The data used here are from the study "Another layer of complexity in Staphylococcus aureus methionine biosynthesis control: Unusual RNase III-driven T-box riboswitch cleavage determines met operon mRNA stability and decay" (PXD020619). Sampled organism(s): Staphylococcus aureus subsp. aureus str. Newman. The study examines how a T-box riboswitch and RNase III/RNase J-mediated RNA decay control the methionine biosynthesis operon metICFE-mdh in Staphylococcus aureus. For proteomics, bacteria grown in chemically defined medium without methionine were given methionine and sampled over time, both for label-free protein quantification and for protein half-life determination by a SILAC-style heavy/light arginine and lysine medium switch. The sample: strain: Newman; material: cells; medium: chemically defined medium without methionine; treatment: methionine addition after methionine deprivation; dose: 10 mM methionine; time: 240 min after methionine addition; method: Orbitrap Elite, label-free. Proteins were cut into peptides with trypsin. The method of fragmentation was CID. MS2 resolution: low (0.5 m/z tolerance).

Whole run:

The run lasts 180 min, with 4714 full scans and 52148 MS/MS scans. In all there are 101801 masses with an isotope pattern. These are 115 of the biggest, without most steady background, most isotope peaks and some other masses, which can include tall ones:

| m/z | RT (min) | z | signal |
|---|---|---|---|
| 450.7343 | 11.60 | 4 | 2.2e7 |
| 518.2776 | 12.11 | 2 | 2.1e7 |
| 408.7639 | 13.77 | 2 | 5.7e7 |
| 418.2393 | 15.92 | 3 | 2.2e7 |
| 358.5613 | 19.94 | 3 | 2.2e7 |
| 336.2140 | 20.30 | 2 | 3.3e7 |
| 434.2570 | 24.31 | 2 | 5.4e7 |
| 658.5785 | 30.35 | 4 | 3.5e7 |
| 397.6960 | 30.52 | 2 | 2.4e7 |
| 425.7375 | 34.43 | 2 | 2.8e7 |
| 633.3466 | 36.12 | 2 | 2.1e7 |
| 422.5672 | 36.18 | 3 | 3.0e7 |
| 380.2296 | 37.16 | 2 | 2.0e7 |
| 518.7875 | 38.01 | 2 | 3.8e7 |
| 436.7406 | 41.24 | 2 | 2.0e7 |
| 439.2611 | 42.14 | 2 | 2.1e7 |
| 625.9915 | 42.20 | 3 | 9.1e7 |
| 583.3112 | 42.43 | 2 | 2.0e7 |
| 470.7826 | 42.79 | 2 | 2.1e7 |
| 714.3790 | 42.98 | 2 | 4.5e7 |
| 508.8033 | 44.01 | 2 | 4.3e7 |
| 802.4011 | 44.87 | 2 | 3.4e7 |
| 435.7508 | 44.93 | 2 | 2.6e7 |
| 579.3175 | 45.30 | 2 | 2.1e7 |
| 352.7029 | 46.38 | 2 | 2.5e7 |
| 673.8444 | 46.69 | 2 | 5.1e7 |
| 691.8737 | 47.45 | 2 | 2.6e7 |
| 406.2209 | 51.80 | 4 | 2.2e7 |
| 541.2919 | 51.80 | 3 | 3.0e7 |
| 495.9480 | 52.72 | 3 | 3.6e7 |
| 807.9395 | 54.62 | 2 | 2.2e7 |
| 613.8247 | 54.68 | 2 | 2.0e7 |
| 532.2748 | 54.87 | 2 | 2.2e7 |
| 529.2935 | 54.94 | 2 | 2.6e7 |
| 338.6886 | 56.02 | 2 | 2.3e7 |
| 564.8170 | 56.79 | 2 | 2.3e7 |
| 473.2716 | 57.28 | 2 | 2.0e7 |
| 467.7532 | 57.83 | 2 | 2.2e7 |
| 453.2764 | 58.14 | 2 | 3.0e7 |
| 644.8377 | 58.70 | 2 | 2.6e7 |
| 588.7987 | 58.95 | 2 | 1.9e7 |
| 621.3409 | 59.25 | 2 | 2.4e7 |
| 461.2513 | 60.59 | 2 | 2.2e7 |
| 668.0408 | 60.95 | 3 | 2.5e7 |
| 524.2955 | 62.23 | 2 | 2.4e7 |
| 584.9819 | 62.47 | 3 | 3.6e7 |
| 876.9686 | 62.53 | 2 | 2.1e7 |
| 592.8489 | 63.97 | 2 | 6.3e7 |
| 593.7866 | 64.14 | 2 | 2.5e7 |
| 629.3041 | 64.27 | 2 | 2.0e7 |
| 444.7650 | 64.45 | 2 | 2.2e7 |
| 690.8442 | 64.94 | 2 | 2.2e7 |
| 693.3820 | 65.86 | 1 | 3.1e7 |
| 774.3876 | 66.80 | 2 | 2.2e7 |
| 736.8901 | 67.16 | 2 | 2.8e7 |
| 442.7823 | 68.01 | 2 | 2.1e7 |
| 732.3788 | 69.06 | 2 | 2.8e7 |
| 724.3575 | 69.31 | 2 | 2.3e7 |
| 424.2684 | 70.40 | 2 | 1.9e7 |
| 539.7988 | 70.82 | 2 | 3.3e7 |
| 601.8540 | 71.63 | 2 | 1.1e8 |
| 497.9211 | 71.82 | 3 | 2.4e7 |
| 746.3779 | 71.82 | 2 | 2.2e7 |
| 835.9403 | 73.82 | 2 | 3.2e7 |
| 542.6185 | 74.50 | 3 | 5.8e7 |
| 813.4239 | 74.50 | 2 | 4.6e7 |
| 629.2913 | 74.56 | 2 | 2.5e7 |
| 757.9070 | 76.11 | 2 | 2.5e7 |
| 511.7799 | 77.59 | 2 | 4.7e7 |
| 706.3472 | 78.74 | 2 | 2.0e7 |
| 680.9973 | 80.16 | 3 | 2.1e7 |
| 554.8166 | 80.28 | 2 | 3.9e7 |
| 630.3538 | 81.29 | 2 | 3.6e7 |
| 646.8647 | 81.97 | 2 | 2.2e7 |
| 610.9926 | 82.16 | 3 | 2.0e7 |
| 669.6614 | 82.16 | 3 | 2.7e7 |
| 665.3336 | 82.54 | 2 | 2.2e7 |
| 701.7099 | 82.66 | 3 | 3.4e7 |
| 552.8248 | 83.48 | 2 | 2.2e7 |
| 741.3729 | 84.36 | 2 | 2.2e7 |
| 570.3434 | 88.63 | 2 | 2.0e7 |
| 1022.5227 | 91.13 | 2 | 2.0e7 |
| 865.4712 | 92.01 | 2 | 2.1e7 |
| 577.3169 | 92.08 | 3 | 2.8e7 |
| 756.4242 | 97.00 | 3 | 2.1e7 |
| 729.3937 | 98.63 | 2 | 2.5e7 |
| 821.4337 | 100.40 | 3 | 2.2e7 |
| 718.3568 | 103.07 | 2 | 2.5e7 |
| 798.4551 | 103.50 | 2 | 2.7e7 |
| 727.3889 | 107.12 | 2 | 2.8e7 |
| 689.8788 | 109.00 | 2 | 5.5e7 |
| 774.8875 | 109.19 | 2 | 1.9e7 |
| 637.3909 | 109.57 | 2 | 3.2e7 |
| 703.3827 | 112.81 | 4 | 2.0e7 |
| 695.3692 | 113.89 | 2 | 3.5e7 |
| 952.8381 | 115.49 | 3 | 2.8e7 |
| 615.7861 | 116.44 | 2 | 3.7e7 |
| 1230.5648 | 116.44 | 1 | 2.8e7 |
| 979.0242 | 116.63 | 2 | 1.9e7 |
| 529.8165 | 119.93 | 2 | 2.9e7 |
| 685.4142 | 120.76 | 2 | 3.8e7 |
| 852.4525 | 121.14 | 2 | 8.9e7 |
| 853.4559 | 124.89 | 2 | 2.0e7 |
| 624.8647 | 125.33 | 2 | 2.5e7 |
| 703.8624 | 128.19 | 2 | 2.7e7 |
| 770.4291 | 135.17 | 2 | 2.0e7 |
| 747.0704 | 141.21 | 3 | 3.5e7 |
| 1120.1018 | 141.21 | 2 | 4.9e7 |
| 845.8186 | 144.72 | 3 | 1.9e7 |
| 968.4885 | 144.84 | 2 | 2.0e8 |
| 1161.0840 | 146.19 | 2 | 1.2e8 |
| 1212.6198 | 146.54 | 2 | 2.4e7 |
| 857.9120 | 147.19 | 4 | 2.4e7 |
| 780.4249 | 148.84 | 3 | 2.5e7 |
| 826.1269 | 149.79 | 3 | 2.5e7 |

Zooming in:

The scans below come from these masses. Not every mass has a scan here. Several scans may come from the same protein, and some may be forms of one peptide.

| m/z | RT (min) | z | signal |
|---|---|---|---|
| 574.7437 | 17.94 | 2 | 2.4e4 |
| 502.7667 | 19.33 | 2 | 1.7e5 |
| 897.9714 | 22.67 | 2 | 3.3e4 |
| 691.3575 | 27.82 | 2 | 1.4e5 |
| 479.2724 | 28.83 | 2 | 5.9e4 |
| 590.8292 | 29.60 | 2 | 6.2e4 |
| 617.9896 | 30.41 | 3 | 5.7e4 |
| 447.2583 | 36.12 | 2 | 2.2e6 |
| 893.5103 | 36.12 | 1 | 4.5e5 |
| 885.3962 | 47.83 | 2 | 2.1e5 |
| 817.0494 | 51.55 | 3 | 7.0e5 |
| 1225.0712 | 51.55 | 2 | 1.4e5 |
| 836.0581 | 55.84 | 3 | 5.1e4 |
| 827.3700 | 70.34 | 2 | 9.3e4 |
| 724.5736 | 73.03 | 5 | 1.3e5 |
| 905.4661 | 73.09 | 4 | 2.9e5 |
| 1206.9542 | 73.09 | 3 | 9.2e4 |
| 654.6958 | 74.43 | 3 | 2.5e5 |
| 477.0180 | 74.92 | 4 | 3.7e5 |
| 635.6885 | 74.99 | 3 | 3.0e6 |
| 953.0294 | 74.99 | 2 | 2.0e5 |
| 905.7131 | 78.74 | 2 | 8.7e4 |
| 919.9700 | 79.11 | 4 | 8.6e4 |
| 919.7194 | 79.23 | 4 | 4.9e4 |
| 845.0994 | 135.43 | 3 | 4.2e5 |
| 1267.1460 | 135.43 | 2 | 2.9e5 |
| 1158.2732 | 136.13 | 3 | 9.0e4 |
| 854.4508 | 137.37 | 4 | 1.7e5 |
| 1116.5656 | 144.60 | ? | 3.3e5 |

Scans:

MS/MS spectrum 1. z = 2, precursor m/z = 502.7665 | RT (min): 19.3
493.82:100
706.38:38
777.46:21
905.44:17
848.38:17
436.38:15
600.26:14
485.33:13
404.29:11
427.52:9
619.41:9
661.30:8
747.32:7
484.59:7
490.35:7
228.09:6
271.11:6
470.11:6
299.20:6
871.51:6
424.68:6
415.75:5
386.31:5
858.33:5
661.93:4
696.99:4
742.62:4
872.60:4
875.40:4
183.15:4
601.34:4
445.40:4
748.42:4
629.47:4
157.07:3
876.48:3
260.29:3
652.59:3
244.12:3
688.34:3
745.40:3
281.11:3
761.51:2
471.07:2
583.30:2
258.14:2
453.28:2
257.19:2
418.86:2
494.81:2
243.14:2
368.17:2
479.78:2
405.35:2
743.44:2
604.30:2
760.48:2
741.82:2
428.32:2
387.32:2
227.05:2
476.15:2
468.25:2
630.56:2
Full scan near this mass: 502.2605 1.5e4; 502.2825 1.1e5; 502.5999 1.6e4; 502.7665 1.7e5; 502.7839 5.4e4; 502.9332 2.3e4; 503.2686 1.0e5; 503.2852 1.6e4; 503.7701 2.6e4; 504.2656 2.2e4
Candidate peptides: {"VGAASETELK": 0.99}
Interpreted peaks: y2 260.29 | y4 490.35 | y5 619.41 | y6 706.38 | y7 777.46 | y8 848.38 | y9 905.44 | b2 157.07 | b3 228.09 | b4 299.20 | b5 386.31 | b8 745.40 | b9 858.33 | y2-NH3 243.14 | y6-H2O 688.34 | b4-H2O 281.11 | b5-H2O 368.17 | a4 271.11 | p-H2O 2+ 493.82

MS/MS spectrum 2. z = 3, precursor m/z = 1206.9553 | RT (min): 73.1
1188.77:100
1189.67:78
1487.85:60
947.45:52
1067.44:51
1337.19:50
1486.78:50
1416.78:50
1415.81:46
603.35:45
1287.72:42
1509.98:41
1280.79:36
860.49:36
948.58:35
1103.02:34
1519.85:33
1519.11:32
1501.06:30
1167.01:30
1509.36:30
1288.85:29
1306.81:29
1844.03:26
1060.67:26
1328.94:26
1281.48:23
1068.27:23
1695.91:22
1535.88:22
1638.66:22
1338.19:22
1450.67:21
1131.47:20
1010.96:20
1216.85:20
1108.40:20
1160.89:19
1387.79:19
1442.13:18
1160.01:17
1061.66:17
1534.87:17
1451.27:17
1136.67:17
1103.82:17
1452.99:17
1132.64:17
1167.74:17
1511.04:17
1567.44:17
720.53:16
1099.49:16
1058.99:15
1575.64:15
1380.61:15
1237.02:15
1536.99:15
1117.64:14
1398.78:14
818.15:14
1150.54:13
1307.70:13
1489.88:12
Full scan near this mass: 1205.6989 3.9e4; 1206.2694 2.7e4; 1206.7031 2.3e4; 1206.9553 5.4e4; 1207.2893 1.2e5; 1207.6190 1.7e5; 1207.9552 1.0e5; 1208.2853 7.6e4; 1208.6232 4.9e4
Candidate peptides: {"VAVEALHENSQKVENKNEIAQVGAISAADEEIGR": 0.99}
Interpreted peaks: y5 603.35 | y8 860.49 | y9 947.45 | y10 1060.67 | y12 1188.77 | y13 1287.72 | y14 1415.81 | y15 1486.78 | y25 2+ 1328.94 | y28 2+ 1519.11 | y29 2+ 1575.64 | y31 3+ 1117.64 | b7 720.53 | b12 1306.81 | b14 1534.87 | b18 2+ 1010.96 | b19 2+ 1067.44 | b20 2+ 1103.02 | b21 2+ 1167.01 | b25 2+ 1337.19 | b26 2+ 1380.61 | b28 2+ 1451.27 | y14-NH3 1398.78 | y28-H2O 2+ 1509.98 | b13-H2O 1387.79 | y9 isotope 948.58 | y10 isotope 1061.66 | y12 isotope 1189.67 | y13 isotope 1288.85 | b12 isotope 1307.70 | y14 isotope 1416.78

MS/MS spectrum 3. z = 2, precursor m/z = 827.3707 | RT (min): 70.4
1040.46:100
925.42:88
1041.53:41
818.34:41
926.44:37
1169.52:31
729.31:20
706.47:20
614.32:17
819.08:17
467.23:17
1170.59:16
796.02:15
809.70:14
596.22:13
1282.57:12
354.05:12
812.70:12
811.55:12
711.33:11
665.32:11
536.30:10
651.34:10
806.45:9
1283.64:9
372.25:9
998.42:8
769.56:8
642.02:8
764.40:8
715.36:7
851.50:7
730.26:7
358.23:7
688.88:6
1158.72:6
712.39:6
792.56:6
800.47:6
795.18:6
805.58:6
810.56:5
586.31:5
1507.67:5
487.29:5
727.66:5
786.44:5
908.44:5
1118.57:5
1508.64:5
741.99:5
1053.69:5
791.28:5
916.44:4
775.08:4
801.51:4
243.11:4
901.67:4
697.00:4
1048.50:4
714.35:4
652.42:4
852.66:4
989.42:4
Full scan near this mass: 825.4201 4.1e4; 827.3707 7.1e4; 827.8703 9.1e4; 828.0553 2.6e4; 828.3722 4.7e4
Candidate peptides: {"EIELEDPYENM(+15.99)GAK": 0.99}
Interpreted peaks: y5 536.30 | y6 665.32 | y8 925.42 | y9 1040.46 | y10 1169.52 | y11 1282.57 | y11 2+ 642.02 | y12 2+ 706.47 | b2 243.11 | b3 372.25 | b5 614.32 | b6 729.31 | b8 989.42 | b9 1118.57 | y8-NH3 908.44 | b3-H2O 354.05 | b4-H2O 467.23 | b5-H2O 596.22 | b6-H2O 711.33 | a5 586.31 | p-H2O 2+ 818.34 | b6-H2O isotope 712.39 | b6 isotope 730.26 | y8 isotope 926.44 | y9 isotope 1041.53 | y10 isotope 1170.59 | y11 isotope 1283.64

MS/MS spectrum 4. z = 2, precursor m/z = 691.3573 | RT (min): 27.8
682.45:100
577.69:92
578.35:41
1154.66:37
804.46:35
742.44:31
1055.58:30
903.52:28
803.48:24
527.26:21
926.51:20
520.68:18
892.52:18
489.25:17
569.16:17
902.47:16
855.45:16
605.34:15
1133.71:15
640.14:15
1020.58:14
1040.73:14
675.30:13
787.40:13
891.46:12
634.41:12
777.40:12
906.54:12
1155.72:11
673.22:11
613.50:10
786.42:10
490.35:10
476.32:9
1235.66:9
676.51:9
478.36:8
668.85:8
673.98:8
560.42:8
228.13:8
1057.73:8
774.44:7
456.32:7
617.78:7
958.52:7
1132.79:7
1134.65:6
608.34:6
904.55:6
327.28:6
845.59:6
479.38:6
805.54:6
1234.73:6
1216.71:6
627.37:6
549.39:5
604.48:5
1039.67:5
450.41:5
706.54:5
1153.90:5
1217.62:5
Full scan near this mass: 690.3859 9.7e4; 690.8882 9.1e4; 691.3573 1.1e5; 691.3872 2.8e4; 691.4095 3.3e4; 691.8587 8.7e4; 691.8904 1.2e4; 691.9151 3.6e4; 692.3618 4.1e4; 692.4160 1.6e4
Candidate peptides: {"(+57.02)-VAVEALHENSQK": 0.85, "another sequence or form": 0.15}
Interpreted peaks: y4 476.32 | y5 605.34 | y6 742.44 | y7 855.45 | y8 926.51 | y9 1055.58 | y10 1154.66 | y10 2+ 577.69 | y11 2+ 613.50 | b2 228.13 | b3 327.28 | b4 456.32 | b5 527.26 | b7 777.40 | b8 906.54 | b9 1020.58 | b11 1235.66 | y11-H2O 2+ 604.48 | p-H2O 2+ 682.45 | y10 isotope 1155.72

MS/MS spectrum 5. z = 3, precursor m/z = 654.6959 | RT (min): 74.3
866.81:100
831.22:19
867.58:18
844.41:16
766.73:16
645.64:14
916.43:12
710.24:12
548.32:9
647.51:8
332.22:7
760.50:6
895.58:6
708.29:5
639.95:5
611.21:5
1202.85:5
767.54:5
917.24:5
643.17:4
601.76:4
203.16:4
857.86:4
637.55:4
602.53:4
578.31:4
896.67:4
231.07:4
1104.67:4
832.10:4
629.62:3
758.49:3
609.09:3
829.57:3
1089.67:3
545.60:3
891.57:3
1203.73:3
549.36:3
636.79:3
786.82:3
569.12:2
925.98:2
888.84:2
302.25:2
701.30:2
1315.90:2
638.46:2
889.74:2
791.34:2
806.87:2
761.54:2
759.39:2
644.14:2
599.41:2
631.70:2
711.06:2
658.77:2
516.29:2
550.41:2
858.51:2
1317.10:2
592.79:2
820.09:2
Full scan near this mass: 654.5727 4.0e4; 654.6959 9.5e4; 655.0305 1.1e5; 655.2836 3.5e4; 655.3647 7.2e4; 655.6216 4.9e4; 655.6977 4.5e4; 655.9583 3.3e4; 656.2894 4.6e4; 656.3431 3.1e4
Candidate peptides: {"MVAELERPYILVTDK(+57.02)K": 0.50, "MVAELERPYILVTD(+57.02)KK": 0.15, "another sequence or form": 0.35}
Too few site-determining ions to place the modification firmly.
Interpreted peaks (top candidate): y2 332.22 | y4 548.32 | y5 647.51 | y6 760.50 | y10 2+ 645.64 | y11 2+ 710.24 | y12 2+ 766.73 | y13 2+ 831.22 | y14 2+ 866.81 | y15 2+ 916.43 | b2 231.07 | b3 302.25 | b7 829.57 | b9 1089.67 | b10 2+ 601.76 | b13 2+ 758.49 | a2 203.16 | y4 isotope 549.36 | y6 isotope 761.54

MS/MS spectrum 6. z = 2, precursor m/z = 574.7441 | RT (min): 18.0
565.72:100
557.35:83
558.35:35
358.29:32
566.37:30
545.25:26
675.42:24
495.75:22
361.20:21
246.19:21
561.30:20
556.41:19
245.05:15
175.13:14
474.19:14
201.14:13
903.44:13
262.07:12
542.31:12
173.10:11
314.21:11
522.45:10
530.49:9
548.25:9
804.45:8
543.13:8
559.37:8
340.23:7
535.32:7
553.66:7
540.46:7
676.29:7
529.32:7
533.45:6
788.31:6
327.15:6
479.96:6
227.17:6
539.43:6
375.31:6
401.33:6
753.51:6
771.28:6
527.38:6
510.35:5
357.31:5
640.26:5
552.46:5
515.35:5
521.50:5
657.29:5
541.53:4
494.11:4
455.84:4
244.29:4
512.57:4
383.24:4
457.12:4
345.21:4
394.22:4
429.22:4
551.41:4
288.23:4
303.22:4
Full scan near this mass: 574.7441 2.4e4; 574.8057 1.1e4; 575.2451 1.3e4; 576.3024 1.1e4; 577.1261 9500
Candidate peptides: {"GDGDENSIDAR": 0.99}
Interpreted peaks: y1 175.13 | y2 246.19 | y3 361.20 | y5 561.30 | y6 675.42 | y7 804.45 | b2 173.10 | b4 345.21 | b5 474.19 | b8 788.31 | b9 903.44 | b4-H2O 327.15 | b8-NH3 771.28 | p-H2O 2+ 565.72 | y6 isotope 676.29

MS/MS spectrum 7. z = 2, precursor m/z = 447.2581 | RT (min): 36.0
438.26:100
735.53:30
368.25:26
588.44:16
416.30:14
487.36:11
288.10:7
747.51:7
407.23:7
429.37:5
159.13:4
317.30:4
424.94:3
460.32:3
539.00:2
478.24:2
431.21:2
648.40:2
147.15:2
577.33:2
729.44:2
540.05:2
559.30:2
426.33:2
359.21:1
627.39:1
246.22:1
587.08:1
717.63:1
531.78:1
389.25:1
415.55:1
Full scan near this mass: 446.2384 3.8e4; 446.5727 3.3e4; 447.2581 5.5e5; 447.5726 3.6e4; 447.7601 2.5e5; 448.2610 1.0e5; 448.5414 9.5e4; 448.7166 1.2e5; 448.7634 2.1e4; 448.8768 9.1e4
Candidate peptides: {"GTFTAVAVK": 0.99}
Interpreted peaks: y1 147.15 | y2 246.22 | y3 317.30 | y4 416.30 | y5 487.36 | y6 588.44 | y7 735.53 | y7 2+ 368.25 | b2 159.13 | b4 407.23 | b5 478.24 | b6 577.33 | b7 648.40 | b8 747.51 | b3-H2O 288.10 | b4-H2O 389.25 | b5-H2O 460.32 | b6-H2O 559.30 | b8-H2O 729.44 | p-H2O 2+ 438.26

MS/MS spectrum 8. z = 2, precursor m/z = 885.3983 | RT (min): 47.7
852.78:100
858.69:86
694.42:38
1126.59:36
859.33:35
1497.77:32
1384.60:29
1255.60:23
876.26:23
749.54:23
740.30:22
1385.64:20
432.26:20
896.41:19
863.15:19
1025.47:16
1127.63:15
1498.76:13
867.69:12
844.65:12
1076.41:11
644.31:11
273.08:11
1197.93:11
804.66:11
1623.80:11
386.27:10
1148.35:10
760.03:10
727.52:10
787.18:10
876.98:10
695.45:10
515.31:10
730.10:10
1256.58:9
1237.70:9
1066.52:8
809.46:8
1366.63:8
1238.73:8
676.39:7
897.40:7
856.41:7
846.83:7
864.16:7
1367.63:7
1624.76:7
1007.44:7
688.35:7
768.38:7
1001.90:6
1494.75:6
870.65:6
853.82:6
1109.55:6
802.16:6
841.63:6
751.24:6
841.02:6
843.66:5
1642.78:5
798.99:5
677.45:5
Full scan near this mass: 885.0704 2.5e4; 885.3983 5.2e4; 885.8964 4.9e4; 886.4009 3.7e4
Candidate peptides: {"(+57.02)-SQIEETESDFDREK": 0.65, "another sequence or form": 0.35}
Interpreted peaks: y3 432.26 | y5 694.42 | y6 809.46 | y7 896.41 | y8 1025.47 | y9 1126.59 | y10 1255.60 | y11 1384.60 | y12 1497.77 | y12 2+ 749.54 | b2 273.08 | b3 386.27 | b4 515.31 | b5 644.31 | b9 1076.41 | b12 1494.75 | b13 1623.80 | y5-H2O 676.39 | y8-H2O 1007.44 | y9-NH3 1109.55 | y11-H2O 1366.63 | y12-H2O 2+ 740.30 | b7-H2O 856.41 | p-H2O 2+ 876.26 | y5 isotope 695.45 | y7 isotope 897.40 | y9 isotope 1127.63 | y10 isotope 1256.58 | y11 isotope 1385.64 | y12 isotope 1498.76 | b13 isotope 1624.76

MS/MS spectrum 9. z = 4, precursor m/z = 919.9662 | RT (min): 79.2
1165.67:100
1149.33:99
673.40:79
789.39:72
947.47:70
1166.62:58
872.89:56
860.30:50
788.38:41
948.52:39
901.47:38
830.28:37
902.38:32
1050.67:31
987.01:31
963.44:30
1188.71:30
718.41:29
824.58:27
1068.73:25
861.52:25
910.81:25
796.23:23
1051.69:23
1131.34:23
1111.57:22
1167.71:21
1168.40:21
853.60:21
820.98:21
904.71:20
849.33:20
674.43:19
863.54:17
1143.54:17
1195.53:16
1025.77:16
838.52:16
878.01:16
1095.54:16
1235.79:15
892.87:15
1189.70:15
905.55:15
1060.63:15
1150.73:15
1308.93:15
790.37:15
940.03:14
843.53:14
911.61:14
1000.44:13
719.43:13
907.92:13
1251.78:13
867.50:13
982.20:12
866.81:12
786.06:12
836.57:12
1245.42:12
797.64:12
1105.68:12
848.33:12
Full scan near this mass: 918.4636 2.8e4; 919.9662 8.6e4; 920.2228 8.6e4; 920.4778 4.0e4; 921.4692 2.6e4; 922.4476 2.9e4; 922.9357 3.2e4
Candidate peptides: {"VAVEALHENSQKVENK(+58.01)NEIAQVGAISAADEEIGR": 0.35, "VAVEALHENSQK(+58.01)VENKNEIAQVGAISAADEEIGR": 0.30, "another sequence or form": 0.35}
Too few site-determining ions to place the modification firmly.
Interpreted peaks (top candidate): y6 718.41 | y7 789.39 | y8 860.30 | y9 947.47 | y10 1060.63 | y12 1188.71 | b8 849.33 | b9 963.44 | b10 1050.67 | b21 2+ 1195.53 | b22 2+ 1245.42 | b32 3+ 1149.33 | y6 isotope 719.43 | y7 isotope 790.37 | y9 isotope 948.52 | b10 isotope 1051.69 | y12 isotope 1189.70

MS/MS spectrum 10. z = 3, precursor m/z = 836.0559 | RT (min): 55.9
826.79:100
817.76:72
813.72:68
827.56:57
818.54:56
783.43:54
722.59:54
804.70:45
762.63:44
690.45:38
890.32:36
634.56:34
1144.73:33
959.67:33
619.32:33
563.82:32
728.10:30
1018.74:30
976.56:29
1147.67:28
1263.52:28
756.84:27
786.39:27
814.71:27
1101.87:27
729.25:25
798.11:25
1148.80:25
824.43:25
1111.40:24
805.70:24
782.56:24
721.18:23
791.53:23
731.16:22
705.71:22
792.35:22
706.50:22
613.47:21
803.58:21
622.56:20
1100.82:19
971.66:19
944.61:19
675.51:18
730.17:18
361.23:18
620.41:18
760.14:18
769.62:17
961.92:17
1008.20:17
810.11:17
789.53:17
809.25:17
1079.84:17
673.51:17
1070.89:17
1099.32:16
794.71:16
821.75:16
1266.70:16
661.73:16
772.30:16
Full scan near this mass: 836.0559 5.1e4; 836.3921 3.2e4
Relative to scan 6, the neutral mass is about 1357.67 Da heavier. The peaks in common include that scan's y3, y6 and y7.
Candidate peptides: {"(+57.02)-VEVTKDNTTVVDGDGDENSIDAR": 0.50, "VEVTK(+57.02)DNTTVVDGDGDENSIDAR": 0.10, "another sequence or form": 0.40}
Too few site-determining ions to place the modification firmly.
Interpreted peaks (top candidate): y3 361.23 | y6 675.51 | y7 804.70 | y9 976.56 | y12 1263.52 | y21 2+ 1111.40 | b8 944.61 | b10 1144.73 | b11 2+ 622.56 | b15 2+ 794.71 | b11-H2O 2+ 613.47 | b19-H2O 2+ 1008.20 | y7 isotope 805.70

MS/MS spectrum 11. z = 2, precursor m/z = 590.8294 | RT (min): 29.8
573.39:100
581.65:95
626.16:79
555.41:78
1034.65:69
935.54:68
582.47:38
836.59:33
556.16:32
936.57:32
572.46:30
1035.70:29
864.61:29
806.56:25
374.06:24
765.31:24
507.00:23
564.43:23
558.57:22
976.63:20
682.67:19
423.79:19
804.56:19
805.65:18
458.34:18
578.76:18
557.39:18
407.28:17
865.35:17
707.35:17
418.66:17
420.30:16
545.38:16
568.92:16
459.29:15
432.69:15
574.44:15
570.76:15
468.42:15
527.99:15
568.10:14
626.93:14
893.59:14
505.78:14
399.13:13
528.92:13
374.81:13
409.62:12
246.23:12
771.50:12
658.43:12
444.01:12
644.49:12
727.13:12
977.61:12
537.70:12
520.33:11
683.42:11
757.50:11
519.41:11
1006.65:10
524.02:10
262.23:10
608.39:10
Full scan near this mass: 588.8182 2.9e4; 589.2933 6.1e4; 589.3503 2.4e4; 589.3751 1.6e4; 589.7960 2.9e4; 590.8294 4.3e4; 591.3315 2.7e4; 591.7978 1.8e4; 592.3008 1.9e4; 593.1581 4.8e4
Against scan 7, the neutral mass is about 287.14 Da heavier. Shared peaks include scan 7's y2. Moved by the same mass: scan 7's b6 to 864.61 (b8 here), b7 to 935.54 (b9 here), b8 to 1034.65 (b10 here).
Candidate peptides: {"MRGTFTAVAVK": 0.90}
Interpreted peaks: y2 246.23 | y8 836.59 | y9 893.59 | b8 864.61 | b9 935.54 | b10 1034.65 | p-H2O 2+ 581.65 | b9 isotope 936.57 | b10 isotope 1035.70

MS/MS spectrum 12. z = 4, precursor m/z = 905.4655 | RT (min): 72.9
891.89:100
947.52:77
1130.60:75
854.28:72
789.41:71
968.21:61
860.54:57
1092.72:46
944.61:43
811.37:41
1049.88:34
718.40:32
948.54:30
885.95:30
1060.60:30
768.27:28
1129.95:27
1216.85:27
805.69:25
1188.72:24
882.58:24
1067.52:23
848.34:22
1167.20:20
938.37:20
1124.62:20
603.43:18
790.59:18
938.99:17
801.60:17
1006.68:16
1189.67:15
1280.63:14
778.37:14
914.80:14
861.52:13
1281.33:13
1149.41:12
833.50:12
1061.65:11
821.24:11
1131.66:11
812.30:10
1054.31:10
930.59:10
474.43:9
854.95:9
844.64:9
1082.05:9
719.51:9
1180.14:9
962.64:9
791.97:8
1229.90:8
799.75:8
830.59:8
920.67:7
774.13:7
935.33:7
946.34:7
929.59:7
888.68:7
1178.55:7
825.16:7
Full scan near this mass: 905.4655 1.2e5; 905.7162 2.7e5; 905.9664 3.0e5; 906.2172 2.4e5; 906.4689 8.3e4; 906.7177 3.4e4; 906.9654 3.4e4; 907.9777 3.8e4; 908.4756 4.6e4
The same neutral mass as scan 2, in a different charge state and at about the same time. Shared peaks include scan 2's y5, y8, y9, y10 and y12.
Candidate peptides: {"VAVEALHENSQKVENKNEIAQVGAISAADEEIGR": 0.99}
Interpreted peaks: y5 603.43 | y6 718.40 | y7 789.41 | y8 860.54 | y9 947.52 | y10 1060.60 | y11 1131.66 | y12 1188.72 | b11 1178.55 | b15 2+ 825.16 | b17 2+ 946.34 | b22 3+ 811.37 | b25 3+ 891.89 | b26 3+ 920.67 | b27 3+ 944.61 | b28 3+ 968.21 | y9-H2O 929.59 | y4 or y9 2+ 474.43 | y6 isotope 719.51 | y7 isotope 790.59 | y8 isotope 861.52 | y9 isotope 948.54 | y10 isotope 1061.65 | y12 isotope 1189.67

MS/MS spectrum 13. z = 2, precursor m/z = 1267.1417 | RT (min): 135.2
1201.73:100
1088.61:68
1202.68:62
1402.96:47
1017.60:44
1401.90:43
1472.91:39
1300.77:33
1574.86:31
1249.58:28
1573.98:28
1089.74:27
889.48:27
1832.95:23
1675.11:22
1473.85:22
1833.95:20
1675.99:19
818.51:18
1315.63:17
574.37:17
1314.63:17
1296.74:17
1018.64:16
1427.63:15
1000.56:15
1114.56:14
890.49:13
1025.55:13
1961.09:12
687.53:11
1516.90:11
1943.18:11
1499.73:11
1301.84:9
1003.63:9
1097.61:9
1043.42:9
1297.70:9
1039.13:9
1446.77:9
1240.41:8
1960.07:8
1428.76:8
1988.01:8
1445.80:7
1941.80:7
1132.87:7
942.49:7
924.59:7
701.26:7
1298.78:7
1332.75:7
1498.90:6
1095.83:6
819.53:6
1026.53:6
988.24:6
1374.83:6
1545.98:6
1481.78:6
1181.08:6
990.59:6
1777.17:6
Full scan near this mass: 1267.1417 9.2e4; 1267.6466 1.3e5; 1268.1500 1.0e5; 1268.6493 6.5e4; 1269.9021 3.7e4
Candidate peptides: {"TNEIAGDGTTTATVLAQAMIQEGLK": 0.99}
Interpreted peaks: y5 574.37 | y6 687.53 | y7 818.51 | y8 889.48 | y9 1017.60 | y10 1088.61 | y11 1201.73 | y12 1300.77 | y13 1401.90 | y14 1472.91 | y15 1573.98 | y16 1675.11 | y18 1832.95 | b14 1332.75 | b15 1445.80 | b16 1516.90 | b20 1960.07 | y9-NH3 1000.56 | y20-NH3 1988.01 | b10-H2O 942.49 | b11-H2O 1043.42 | b12-H2O 1114.56 | b14-H2O 1314.63 | b14-NH3 1315.63 | b16-H2O 1498.90 | b16-NH3 1499.73 | y7 isotope 819.53 | y8 isotope 890.49 | y9 isotope 1018.64 | y10 isotope 1089.74 | y11 isotope 1202.68 | y12 isotope 1301.84 | y13 isotope 1402.96 | y14 isotope 1473.85 | y15 isotope 1574.86 | y16 isotope 1675.99 | y18 isotope 1833.95 | b20 isotope 1961.09

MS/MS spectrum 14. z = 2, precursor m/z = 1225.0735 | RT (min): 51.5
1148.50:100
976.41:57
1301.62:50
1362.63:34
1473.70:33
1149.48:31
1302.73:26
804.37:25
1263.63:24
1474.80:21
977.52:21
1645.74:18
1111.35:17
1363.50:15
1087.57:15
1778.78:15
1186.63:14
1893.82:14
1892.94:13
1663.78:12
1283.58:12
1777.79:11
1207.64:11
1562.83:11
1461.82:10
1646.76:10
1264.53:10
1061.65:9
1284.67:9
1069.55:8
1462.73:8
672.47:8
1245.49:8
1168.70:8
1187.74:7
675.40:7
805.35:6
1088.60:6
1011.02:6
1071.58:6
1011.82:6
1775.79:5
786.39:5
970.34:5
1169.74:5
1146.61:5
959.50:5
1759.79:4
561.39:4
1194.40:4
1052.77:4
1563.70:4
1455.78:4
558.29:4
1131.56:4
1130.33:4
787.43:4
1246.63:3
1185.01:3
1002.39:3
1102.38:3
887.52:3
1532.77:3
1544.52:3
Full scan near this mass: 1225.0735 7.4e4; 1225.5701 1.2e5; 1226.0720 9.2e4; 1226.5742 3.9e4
Compared with scan 6, the neutral mass is about 1300.66 Da heavier. The peaks in common include that scan's y5, y6 and y7. Shifted by that mass: that scan's b2 to 1473.70 (b14 here), b4 to 1645.74 (b16 here).
Candidate peptides: {"VEVTKDNTTVVDGDGDENSIDAR": 0.99}
Interpreted peaks: y5 561.39 | y6 675.40 | y7 804.37 | y9 976.41 | y11 1148.50 | y12 1263.63 | y13 1362.63 | y14 1461.82 | y15 1562.83 | y16 1663.78 | y17 1777.79 | y18 1892.94 | y19 2+ 1011.02 | y20 2+ 1061.65 | y21 2+ 1111.35 | b6 672.47 | b8 887.52 | b10 1087.57 | b11 1186.63 | b12 1301.62 | b14 1473.70 | b16 1645.74 | y9-NH3 959.50 | y11-NH3 1131.56 | y12-H2O 1245.49 | y17-H2O 1759.79 | b10-H2O 1069.55 | b11-H2O 1168.70 | b12-H2O 1283.58 | b14-H2O 1455.78 | y7 isotope 805.35 | y9 isotope 977.52 | b10 isotope 1088.60 | y11 isotope 1149.48 | b11 isotope 1187.74 | y12-H2O isotope 1246.63 | y12 isotope 1264.53 | b12 isotope 1302.73 | y13 isotope 1363.50 | y14 isotope 1462.73 | b14 isotope 1474.80 | y15 isotope 1563.70 | y17 isotope 1778.78 | y18 isotope 1893.82

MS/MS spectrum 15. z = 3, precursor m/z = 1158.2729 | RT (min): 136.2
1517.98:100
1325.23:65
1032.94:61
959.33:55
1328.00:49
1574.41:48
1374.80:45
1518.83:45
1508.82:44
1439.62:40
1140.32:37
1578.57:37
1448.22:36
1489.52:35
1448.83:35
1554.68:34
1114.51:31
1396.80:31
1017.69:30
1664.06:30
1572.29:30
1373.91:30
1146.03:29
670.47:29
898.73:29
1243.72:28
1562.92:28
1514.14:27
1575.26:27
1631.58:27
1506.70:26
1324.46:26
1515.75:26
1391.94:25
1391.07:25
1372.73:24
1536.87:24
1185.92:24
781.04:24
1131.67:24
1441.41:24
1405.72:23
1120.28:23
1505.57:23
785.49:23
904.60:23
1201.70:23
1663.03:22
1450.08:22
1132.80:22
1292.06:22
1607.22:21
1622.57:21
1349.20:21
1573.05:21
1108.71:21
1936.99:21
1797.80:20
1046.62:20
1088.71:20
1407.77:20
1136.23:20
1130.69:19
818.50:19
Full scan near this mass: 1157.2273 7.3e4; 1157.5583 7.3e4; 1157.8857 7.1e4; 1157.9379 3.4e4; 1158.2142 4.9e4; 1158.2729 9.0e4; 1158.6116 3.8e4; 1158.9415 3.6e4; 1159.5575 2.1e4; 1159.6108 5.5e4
Candidate peptides: unknown

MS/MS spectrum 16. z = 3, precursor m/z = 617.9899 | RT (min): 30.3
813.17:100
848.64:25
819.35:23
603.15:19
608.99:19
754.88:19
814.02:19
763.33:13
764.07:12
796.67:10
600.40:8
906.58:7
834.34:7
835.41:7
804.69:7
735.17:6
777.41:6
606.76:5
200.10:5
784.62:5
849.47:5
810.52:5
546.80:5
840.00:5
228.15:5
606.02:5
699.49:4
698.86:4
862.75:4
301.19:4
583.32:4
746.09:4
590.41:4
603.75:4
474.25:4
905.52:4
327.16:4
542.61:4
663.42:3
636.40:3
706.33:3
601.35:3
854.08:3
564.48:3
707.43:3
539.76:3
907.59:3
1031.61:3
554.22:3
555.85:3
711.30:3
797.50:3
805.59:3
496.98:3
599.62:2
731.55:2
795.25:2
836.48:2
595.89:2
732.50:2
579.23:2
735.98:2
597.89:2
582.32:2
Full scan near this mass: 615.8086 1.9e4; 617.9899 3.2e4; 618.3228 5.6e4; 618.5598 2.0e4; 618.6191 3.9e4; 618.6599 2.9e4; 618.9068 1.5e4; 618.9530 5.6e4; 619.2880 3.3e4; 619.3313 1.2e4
Compared with scan 4, the neutral mass is about 470.25 Da heavier. Shared peaks include that scan's b2, b3, b7 and b8. Shifted by that mass, divided by the ion's charge: that scan's y10 2+ to 813.17 (y14 2+ here), y11 2+ to 848.64 (y15 2+ here).
Candidate peptides: {"(+57.02)-VAVEALHENSQKVENK": 0.85, "another sequence or form": 0.15}
Interpreted peaks: y10 2+ 606.76 | y11 2+ 663.42 | y12 2+ 698.86 | y13 2+ 763.33 | y14 2+ 813.17 | y15 2+ 848.64 | b2 228.15 | b3 327.16 | b7 777.41 | b8 906.58 | b14 2+ 796.67 | y5-NH3 600.40 | a2 200.10 | y13-NH3 2+ or y13-H2O 2+ 754.88 | y5-NH3 isotope 601.35 | b8 isotope 907.59

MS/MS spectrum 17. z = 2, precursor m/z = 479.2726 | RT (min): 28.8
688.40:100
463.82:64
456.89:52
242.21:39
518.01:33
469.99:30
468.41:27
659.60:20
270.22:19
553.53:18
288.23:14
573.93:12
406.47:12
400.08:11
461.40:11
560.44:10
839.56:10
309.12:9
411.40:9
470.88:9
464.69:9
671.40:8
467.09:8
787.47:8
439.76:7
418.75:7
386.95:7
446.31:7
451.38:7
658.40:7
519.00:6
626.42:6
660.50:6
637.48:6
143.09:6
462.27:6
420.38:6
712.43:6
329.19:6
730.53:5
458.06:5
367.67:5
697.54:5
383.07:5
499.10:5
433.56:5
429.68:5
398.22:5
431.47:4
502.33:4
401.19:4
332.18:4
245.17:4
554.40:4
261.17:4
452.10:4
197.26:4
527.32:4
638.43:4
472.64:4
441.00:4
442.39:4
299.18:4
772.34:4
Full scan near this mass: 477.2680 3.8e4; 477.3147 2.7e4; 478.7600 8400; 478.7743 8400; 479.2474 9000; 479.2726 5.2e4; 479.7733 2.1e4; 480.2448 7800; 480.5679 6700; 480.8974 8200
Candidate peptides: {"(+57.02)-LVQEVANK": 0.85, "another sequence or form": 0.15}
Interpreted peaks: y2 261.17 | y3 332.18 | y5 560.44 | y6 688.40 | y7 787.47 | b2 270.22 | b3 398.22 | b4 527.32 | b5 626.42 | b6 697.54 | y6-NH3 671.40 | a1 143.09 | a2 242.21 | p-H2O 2+ 469.99

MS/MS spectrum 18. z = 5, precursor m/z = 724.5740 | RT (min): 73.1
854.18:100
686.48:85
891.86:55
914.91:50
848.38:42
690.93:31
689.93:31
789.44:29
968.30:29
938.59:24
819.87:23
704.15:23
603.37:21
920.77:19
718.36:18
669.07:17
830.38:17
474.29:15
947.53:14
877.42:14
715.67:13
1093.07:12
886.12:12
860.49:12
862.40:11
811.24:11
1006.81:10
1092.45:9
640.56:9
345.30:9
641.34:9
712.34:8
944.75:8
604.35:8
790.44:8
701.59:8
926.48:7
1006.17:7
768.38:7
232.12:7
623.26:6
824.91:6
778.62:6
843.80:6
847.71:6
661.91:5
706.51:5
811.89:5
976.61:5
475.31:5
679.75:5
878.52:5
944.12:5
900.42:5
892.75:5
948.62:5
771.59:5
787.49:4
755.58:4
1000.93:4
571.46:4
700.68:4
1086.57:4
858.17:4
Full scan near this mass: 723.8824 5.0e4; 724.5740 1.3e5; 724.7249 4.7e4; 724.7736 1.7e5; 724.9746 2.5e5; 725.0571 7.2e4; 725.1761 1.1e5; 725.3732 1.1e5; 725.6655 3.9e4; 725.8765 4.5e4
Same neutral mass as scan 12, at another charge and at about the same time. Shared peaks include scan 12's b22 3+, b25 3+, b26 3+, y5, y6, y7, y8 and y9.
Candidate peptides: {"VAVEALHENSQKVENKNEIAQVGAISAADEEIGR": 0.90}
Interpreted peaks: y2 232.12 | y3 345.30 | y4 474.29 | y5 603.37 | y6 718.36 | y7 789.44 | y8 860.49 | y9 947.53 | b22 3+ 811.24 | b23 3+ 830.38 | b24 3+ 854.18 | b25 3+ 891.86 | b26 3+ 920.77 | b31 3+ 1092.45 | y4 isotope 475.31 | y5 isotope 604.35 | y7 isotope 790.44 | y9 isotope 948.62

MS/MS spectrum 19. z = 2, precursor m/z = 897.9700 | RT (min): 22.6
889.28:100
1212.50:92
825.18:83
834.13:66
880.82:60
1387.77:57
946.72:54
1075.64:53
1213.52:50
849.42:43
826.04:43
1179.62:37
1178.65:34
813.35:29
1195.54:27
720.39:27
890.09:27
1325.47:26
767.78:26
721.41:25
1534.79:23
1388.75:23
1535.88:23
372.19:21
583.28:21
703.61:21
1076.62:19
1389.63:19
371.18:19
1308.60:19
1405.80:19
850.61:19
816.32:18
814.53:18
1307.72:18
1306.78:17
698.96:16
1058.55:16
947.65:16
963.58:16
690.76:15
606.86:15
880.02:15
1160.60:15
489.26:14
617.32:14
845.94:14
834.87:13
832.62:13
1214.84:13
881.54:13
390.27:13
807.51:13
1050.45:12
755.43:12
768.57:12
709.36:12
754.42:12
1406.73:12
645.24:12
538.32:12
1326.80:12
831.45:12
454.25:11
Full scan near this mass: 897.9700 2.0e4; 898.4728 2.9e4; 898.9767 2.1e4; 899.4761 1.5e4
Relative to scan 16, this peptide measures about 57.02 Da lighter. Shared peaks include scan 16's y10 2+ and y12 2+. Moved by the same mass: scan 16's b7 to 720.39, b8 to 849.42.
Candidate peptides: {"VAVEALHENSQKVENK": 0.99}
Interpreted peaks: y3 390.27 | y4 489.26 | y5 617.32 | y7 832.62 | y8 946.72 | y9 1075.64 | y9 2+ 538.32 | y10 1212.50 | y10 2+ 606.86 | y11 1325.47 | y12 2+ 698.96 | b6 583.28 | b7 720.39 | b8 849.42 | b9 963.58 | b10 1050.45 | b11 1178.65 | b12 1306.78 | b13 1405.80 | b14 1534.79 | b15 2+ 825.18 | y3-H2O 372.19 | y9-NH3 1058.55 | y10-NH3 1195.54 | y11-H2O 1307.72 | y11-NH3 1308.60 | b8-H2O 831.45 | b11-H2O 1160.60 | b13-H2O 1387.77 | a4 371.18 | p-H2O 2+ 889.28 | b8 isotope 850.61 | y8 isotope 947.65 | y9 isotope 1076.62 | y10 isotope 1213.52 | b13 isotope 1406.73 | b14 isotope 1535.88

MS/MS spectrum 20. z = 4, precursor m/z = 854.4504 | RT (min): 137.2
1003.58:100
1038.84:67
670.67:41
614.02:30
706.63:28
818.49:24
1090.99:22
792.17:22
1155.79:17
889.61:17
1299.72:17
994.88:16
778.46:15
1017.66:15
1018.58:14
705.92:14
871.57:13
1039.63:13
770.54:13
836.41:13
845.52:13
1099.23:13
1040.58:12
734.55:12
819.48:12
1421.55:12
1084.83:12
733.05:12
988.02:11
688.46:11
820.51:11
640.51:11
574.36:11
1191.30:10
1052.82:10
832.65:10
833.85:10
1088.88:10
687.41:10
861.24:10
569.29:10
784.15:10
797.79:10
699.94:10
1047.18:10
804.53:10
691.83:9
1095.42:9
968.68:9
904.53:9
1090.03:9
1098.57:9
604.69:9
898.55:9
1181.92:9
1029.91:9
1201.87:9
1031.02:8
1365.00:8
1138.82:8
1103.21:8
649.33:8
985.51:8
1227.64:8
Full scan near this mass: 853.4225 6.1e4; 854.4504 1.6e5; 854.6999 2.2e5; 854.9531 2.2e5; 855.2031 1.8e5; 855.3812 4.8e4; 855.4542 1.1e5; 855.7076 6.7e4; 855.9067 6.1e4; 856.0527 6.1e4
Relative to scan 13, the neutral mass is about 881.50 Da heavier. Recurring here: that scan's y5, y6, y7, y8, y9 and y11.
Candidate peptides: {"LVQEVANKTNEIAGDGTTTATVLAQAMIQEGLK": 0.90}
Interpreted peaks: y5 574.36 | y6 687.41 | y7 818.49 | y8 889.61 | y9 1017.66 | y11 1201.87 | y21 2+ 1038.84 | y22 2+ 1095.42 | b5 569.29 | b6 640.51 | b11 2+ 614.02 | b12 2+ 670.67 | b14 2+ 734.55 | b15 2+ 792.17 | b27 2+ 1365.00 | b28 2+ 1421.55 | y7 isotope 819.48

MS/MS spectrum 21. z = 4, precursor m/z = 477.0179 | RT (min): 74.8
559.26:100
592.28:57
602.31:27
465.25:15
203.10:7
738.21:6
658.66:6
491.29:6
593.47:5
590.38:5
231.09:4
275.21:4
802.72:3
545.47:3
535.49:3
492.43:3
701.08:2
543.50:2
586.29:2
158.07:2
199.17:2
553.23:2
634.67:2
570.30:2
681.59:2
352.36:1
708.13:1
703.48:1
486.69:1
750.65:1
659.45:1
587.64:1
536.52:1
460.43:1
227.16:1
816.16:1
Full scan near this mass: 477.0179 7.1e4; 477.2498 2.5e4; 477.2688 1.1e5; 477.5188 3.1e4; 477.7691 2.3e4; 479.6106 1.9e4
Candidate peptides: {"MVAELERPYILVTDKK": 0.99}
Interpreted peaks: y2 275.21 | y4 491.29 | y5 590.38 | y12 2+ 738.21 | y13 2+ 802.72 | y13 3+ 535.49 | y14 3+ 559.26 | y15 3+ 592.28 | b2 231.09 | b9 2+ 545.47 | b10 2+ 602.31 | b11 2+ 658.66 | a2 203.10 | y4 isotope 492.43

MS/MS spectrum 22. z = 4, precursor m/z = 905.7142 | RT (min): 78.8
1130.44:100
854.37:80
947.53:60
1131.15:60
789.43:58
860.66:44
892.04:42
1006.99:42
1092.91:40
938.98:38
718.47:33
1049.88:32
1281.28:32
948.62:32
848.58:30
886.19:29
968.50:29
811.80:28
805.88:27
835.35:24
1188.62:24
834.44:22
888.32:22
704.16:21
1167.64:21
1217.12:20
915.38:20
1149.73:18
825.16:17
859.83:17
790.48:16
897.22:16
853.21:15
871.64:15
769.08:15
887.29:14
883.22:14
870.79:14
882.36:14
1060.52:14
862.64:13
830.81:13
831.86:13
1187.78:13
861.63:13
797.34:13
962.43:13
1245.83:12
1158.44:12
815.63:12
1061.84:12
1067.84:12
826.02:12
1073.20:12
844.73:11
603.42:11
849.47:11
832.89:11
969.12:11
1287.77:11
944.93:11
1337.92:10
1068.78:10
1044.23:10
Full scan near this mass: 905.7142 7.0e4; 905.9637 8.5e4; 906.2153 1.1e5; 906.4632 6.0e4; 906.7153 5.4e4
Candidate peptides: {"VAVEALHENSQKVENKNEIAQVGAISAADEEIGR isolated at M+1": 0.40, "VAVEALHEN(+0.98)SQKVENKNEIAQVGAISAADEEIGR": 0.15, "VAVEALHENSQKVENKN(+0.98)EIAQVGAISAADEEIGR": 0.10, "VAVEALHENSQKVEN(+0.98)KNEIAQVGAISAADEEIGR": 0.10, "another sequence or form": 0.25}
Interpreted peaks (top candidate): y5 603.42 | y6 718.47 | y7 789.43 | y8 860.66 | y9 947.53 | y10 1060.52 | y12 1188.62 | y13 1287.77 | b15 2+ 825.16 | y7 isotope 790.48 | y8 isotope 861.63 | y9 isotope 948.62

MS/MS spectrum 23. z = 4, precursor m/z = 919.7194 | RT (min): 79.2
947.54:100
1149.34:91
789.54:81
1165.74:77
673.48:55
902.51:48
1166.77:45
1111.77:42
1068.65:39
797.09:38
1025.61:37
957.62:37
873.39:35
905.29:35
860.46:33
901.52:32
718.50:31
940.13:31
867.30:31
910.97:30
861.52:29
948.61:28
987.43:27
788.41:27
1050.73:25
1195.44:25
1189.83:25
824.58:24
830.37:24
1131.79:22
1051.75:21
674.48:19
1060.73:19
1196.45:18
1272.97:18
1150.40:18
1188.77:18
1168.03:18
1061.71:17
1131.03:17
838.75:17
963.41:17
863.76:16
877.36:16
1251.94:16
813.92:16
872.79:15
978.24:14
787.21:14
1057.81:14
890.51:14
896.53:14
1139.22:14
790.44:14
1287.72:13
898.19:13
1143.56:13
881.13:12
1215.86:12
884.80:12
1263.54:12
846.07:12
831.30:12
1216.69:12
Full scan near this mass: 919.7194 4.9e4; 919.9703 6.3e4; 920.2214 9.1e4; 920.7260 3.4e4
Candidate peptides: {"VAVEALHENSQKVENK(+57.02)NEIAQVGAISAADEEIGR": 0.25, "VAVEALHENSQK(+57.02)VENKNEIAQVGAISAADEEIGR": 0.15, "VAVEALHENSQKVENKNE(+57.02)IAQVGAISAADEEIGR": 0.10, "VAVEALH(+57.02)ENSQKVENKNEIAQVGAISAADEEIGR": 0.05, "another sequence or form": 0.45}
Too few site-determining ions to place the modification firmly.
Interpreted peaks (top candidate): y6 718.50 | y7 789.54 | y8 860.46 | y9 947.54 | y10 1060.73 | y11 1131.79 | y12 1188.77 | y13 1287.72 | y25 3+ 905.29 | b10 1050.73 | b21 2+ 1195.44 | b29 3+ 1025.61 | b30 3+ 1068.65 | b32 3+ 1149.34 | y7 isotope 790.44 | y9 isotope 948.61

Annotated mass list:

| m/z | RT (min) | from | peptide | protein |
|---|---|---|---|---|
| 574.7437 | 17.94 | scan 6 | GDGDENSIDAR | groEL |
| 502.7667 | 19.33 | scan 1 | VGAASETELK | groEL |
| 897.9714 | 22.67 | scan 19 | VAVEALHENSQKVENK | groEL |
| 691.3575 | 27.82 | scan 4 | (+57.02)-VAVEALHENSQK | groEL |
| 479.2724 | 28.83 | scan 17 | (+57.02)-LVQEVANK | groEL |
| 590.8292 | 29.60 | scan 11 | MRGTFTAVAVK | groEL |
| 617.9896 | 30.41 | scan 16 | (+57.02)-VAVEALHENSQKVENK | groEL |
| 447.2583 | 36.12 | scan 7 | GTFTAVAVK | groEL |
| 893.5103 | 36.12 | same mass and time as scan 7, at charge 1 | GTFTAVAVK | groEL |
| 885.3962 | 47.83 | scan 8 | (+57.02)-SQIEETESDFDREK (uncertain) | groEL, if the peptide is right |
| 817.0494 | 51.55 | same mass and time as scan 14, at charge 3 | VEVTKDNTTVVDGDGDENSIDAR | groEL |
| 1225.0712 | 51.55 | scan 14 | VEVTKDNTTVVDGDGDENSIDAR | groEL |
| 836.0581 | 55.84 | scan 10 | (+57.02)-VEVTKDNTTVVDGDGDENSIDAR (uncertain) | groEL, if the peptide is right |
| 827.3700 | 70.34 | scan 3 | EIELEDPYENM(+15.99)GAK | groEL |
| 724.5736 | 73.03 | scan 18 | VAVEALHENSQKVENKNEIAQVGAISAADEEIGR | groEL |
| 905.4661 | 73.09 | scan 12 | VAVEALHENSQKVENKNEIAQVGAISAADEEIGR | groEL |
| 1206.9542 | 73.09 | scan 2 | VAVEALHENSQKVENKNEIAQVGAISAADEEIGR | groEL |
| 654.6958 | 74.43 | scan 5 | MVAELERPYILVTDK(+57.02)K (uncertain) | groEL, if the peptide is right |
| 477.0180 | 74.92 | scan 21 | MVAELERPYILVTDKK | groEL |
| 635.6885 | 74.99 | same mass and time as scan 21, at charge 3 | MVAELERPYILVTDKK | groEL |
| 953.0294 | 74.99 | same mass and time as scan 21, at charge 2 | MVAELERPYILVTDKK | groEL |
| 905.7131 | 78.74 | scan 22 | VAVEALHENSQKVENKNEIAQVGAISAADEEIGR isolated at M+1 (only a guess) | groEL, if the peptide is right |
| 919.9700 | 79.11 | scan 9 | VAVEALHENSQKVENK(+58.01)NEIAQVGAISAADEEIGR (only a guess) | groEL, if the peptide is right |
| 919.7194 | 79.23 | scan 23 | VAVEALHENSQKVENK(+57.02)NEIAQVGAISAADEEIGR (only a guess) | groEL, if the peptide is right |
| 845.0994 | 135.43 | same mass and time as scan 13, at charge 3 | TNEIAGDGTTTATVLAQAMIQEGLK | groEL |
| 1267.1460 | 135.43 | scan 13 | TNEIAGDGTTTATVLAQAMIQEGLK | groEL |
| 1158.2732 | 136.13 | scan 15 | unlabelled | - |
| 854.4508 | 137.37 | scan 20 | LVQEVANKTNEIAGDGTTTATVLAQAMIQEGLK | groEL |
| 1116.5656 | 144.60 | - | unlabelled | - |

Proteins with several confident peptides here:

- Scans 1, 2, 3, 4, 6, 7, 11, 12, 13, 14, 16, 17, 18, 19, 20 and 21: 13 peptides of Chaperonin GroEL (groEL, A6QIM7). These scans cover residues 58-104, 125-158, 209-224, 265-275, 321-343 and 379-388 of its 538 residues. Scans 5, 8, 9, 10, 22 and 23 may belong here too.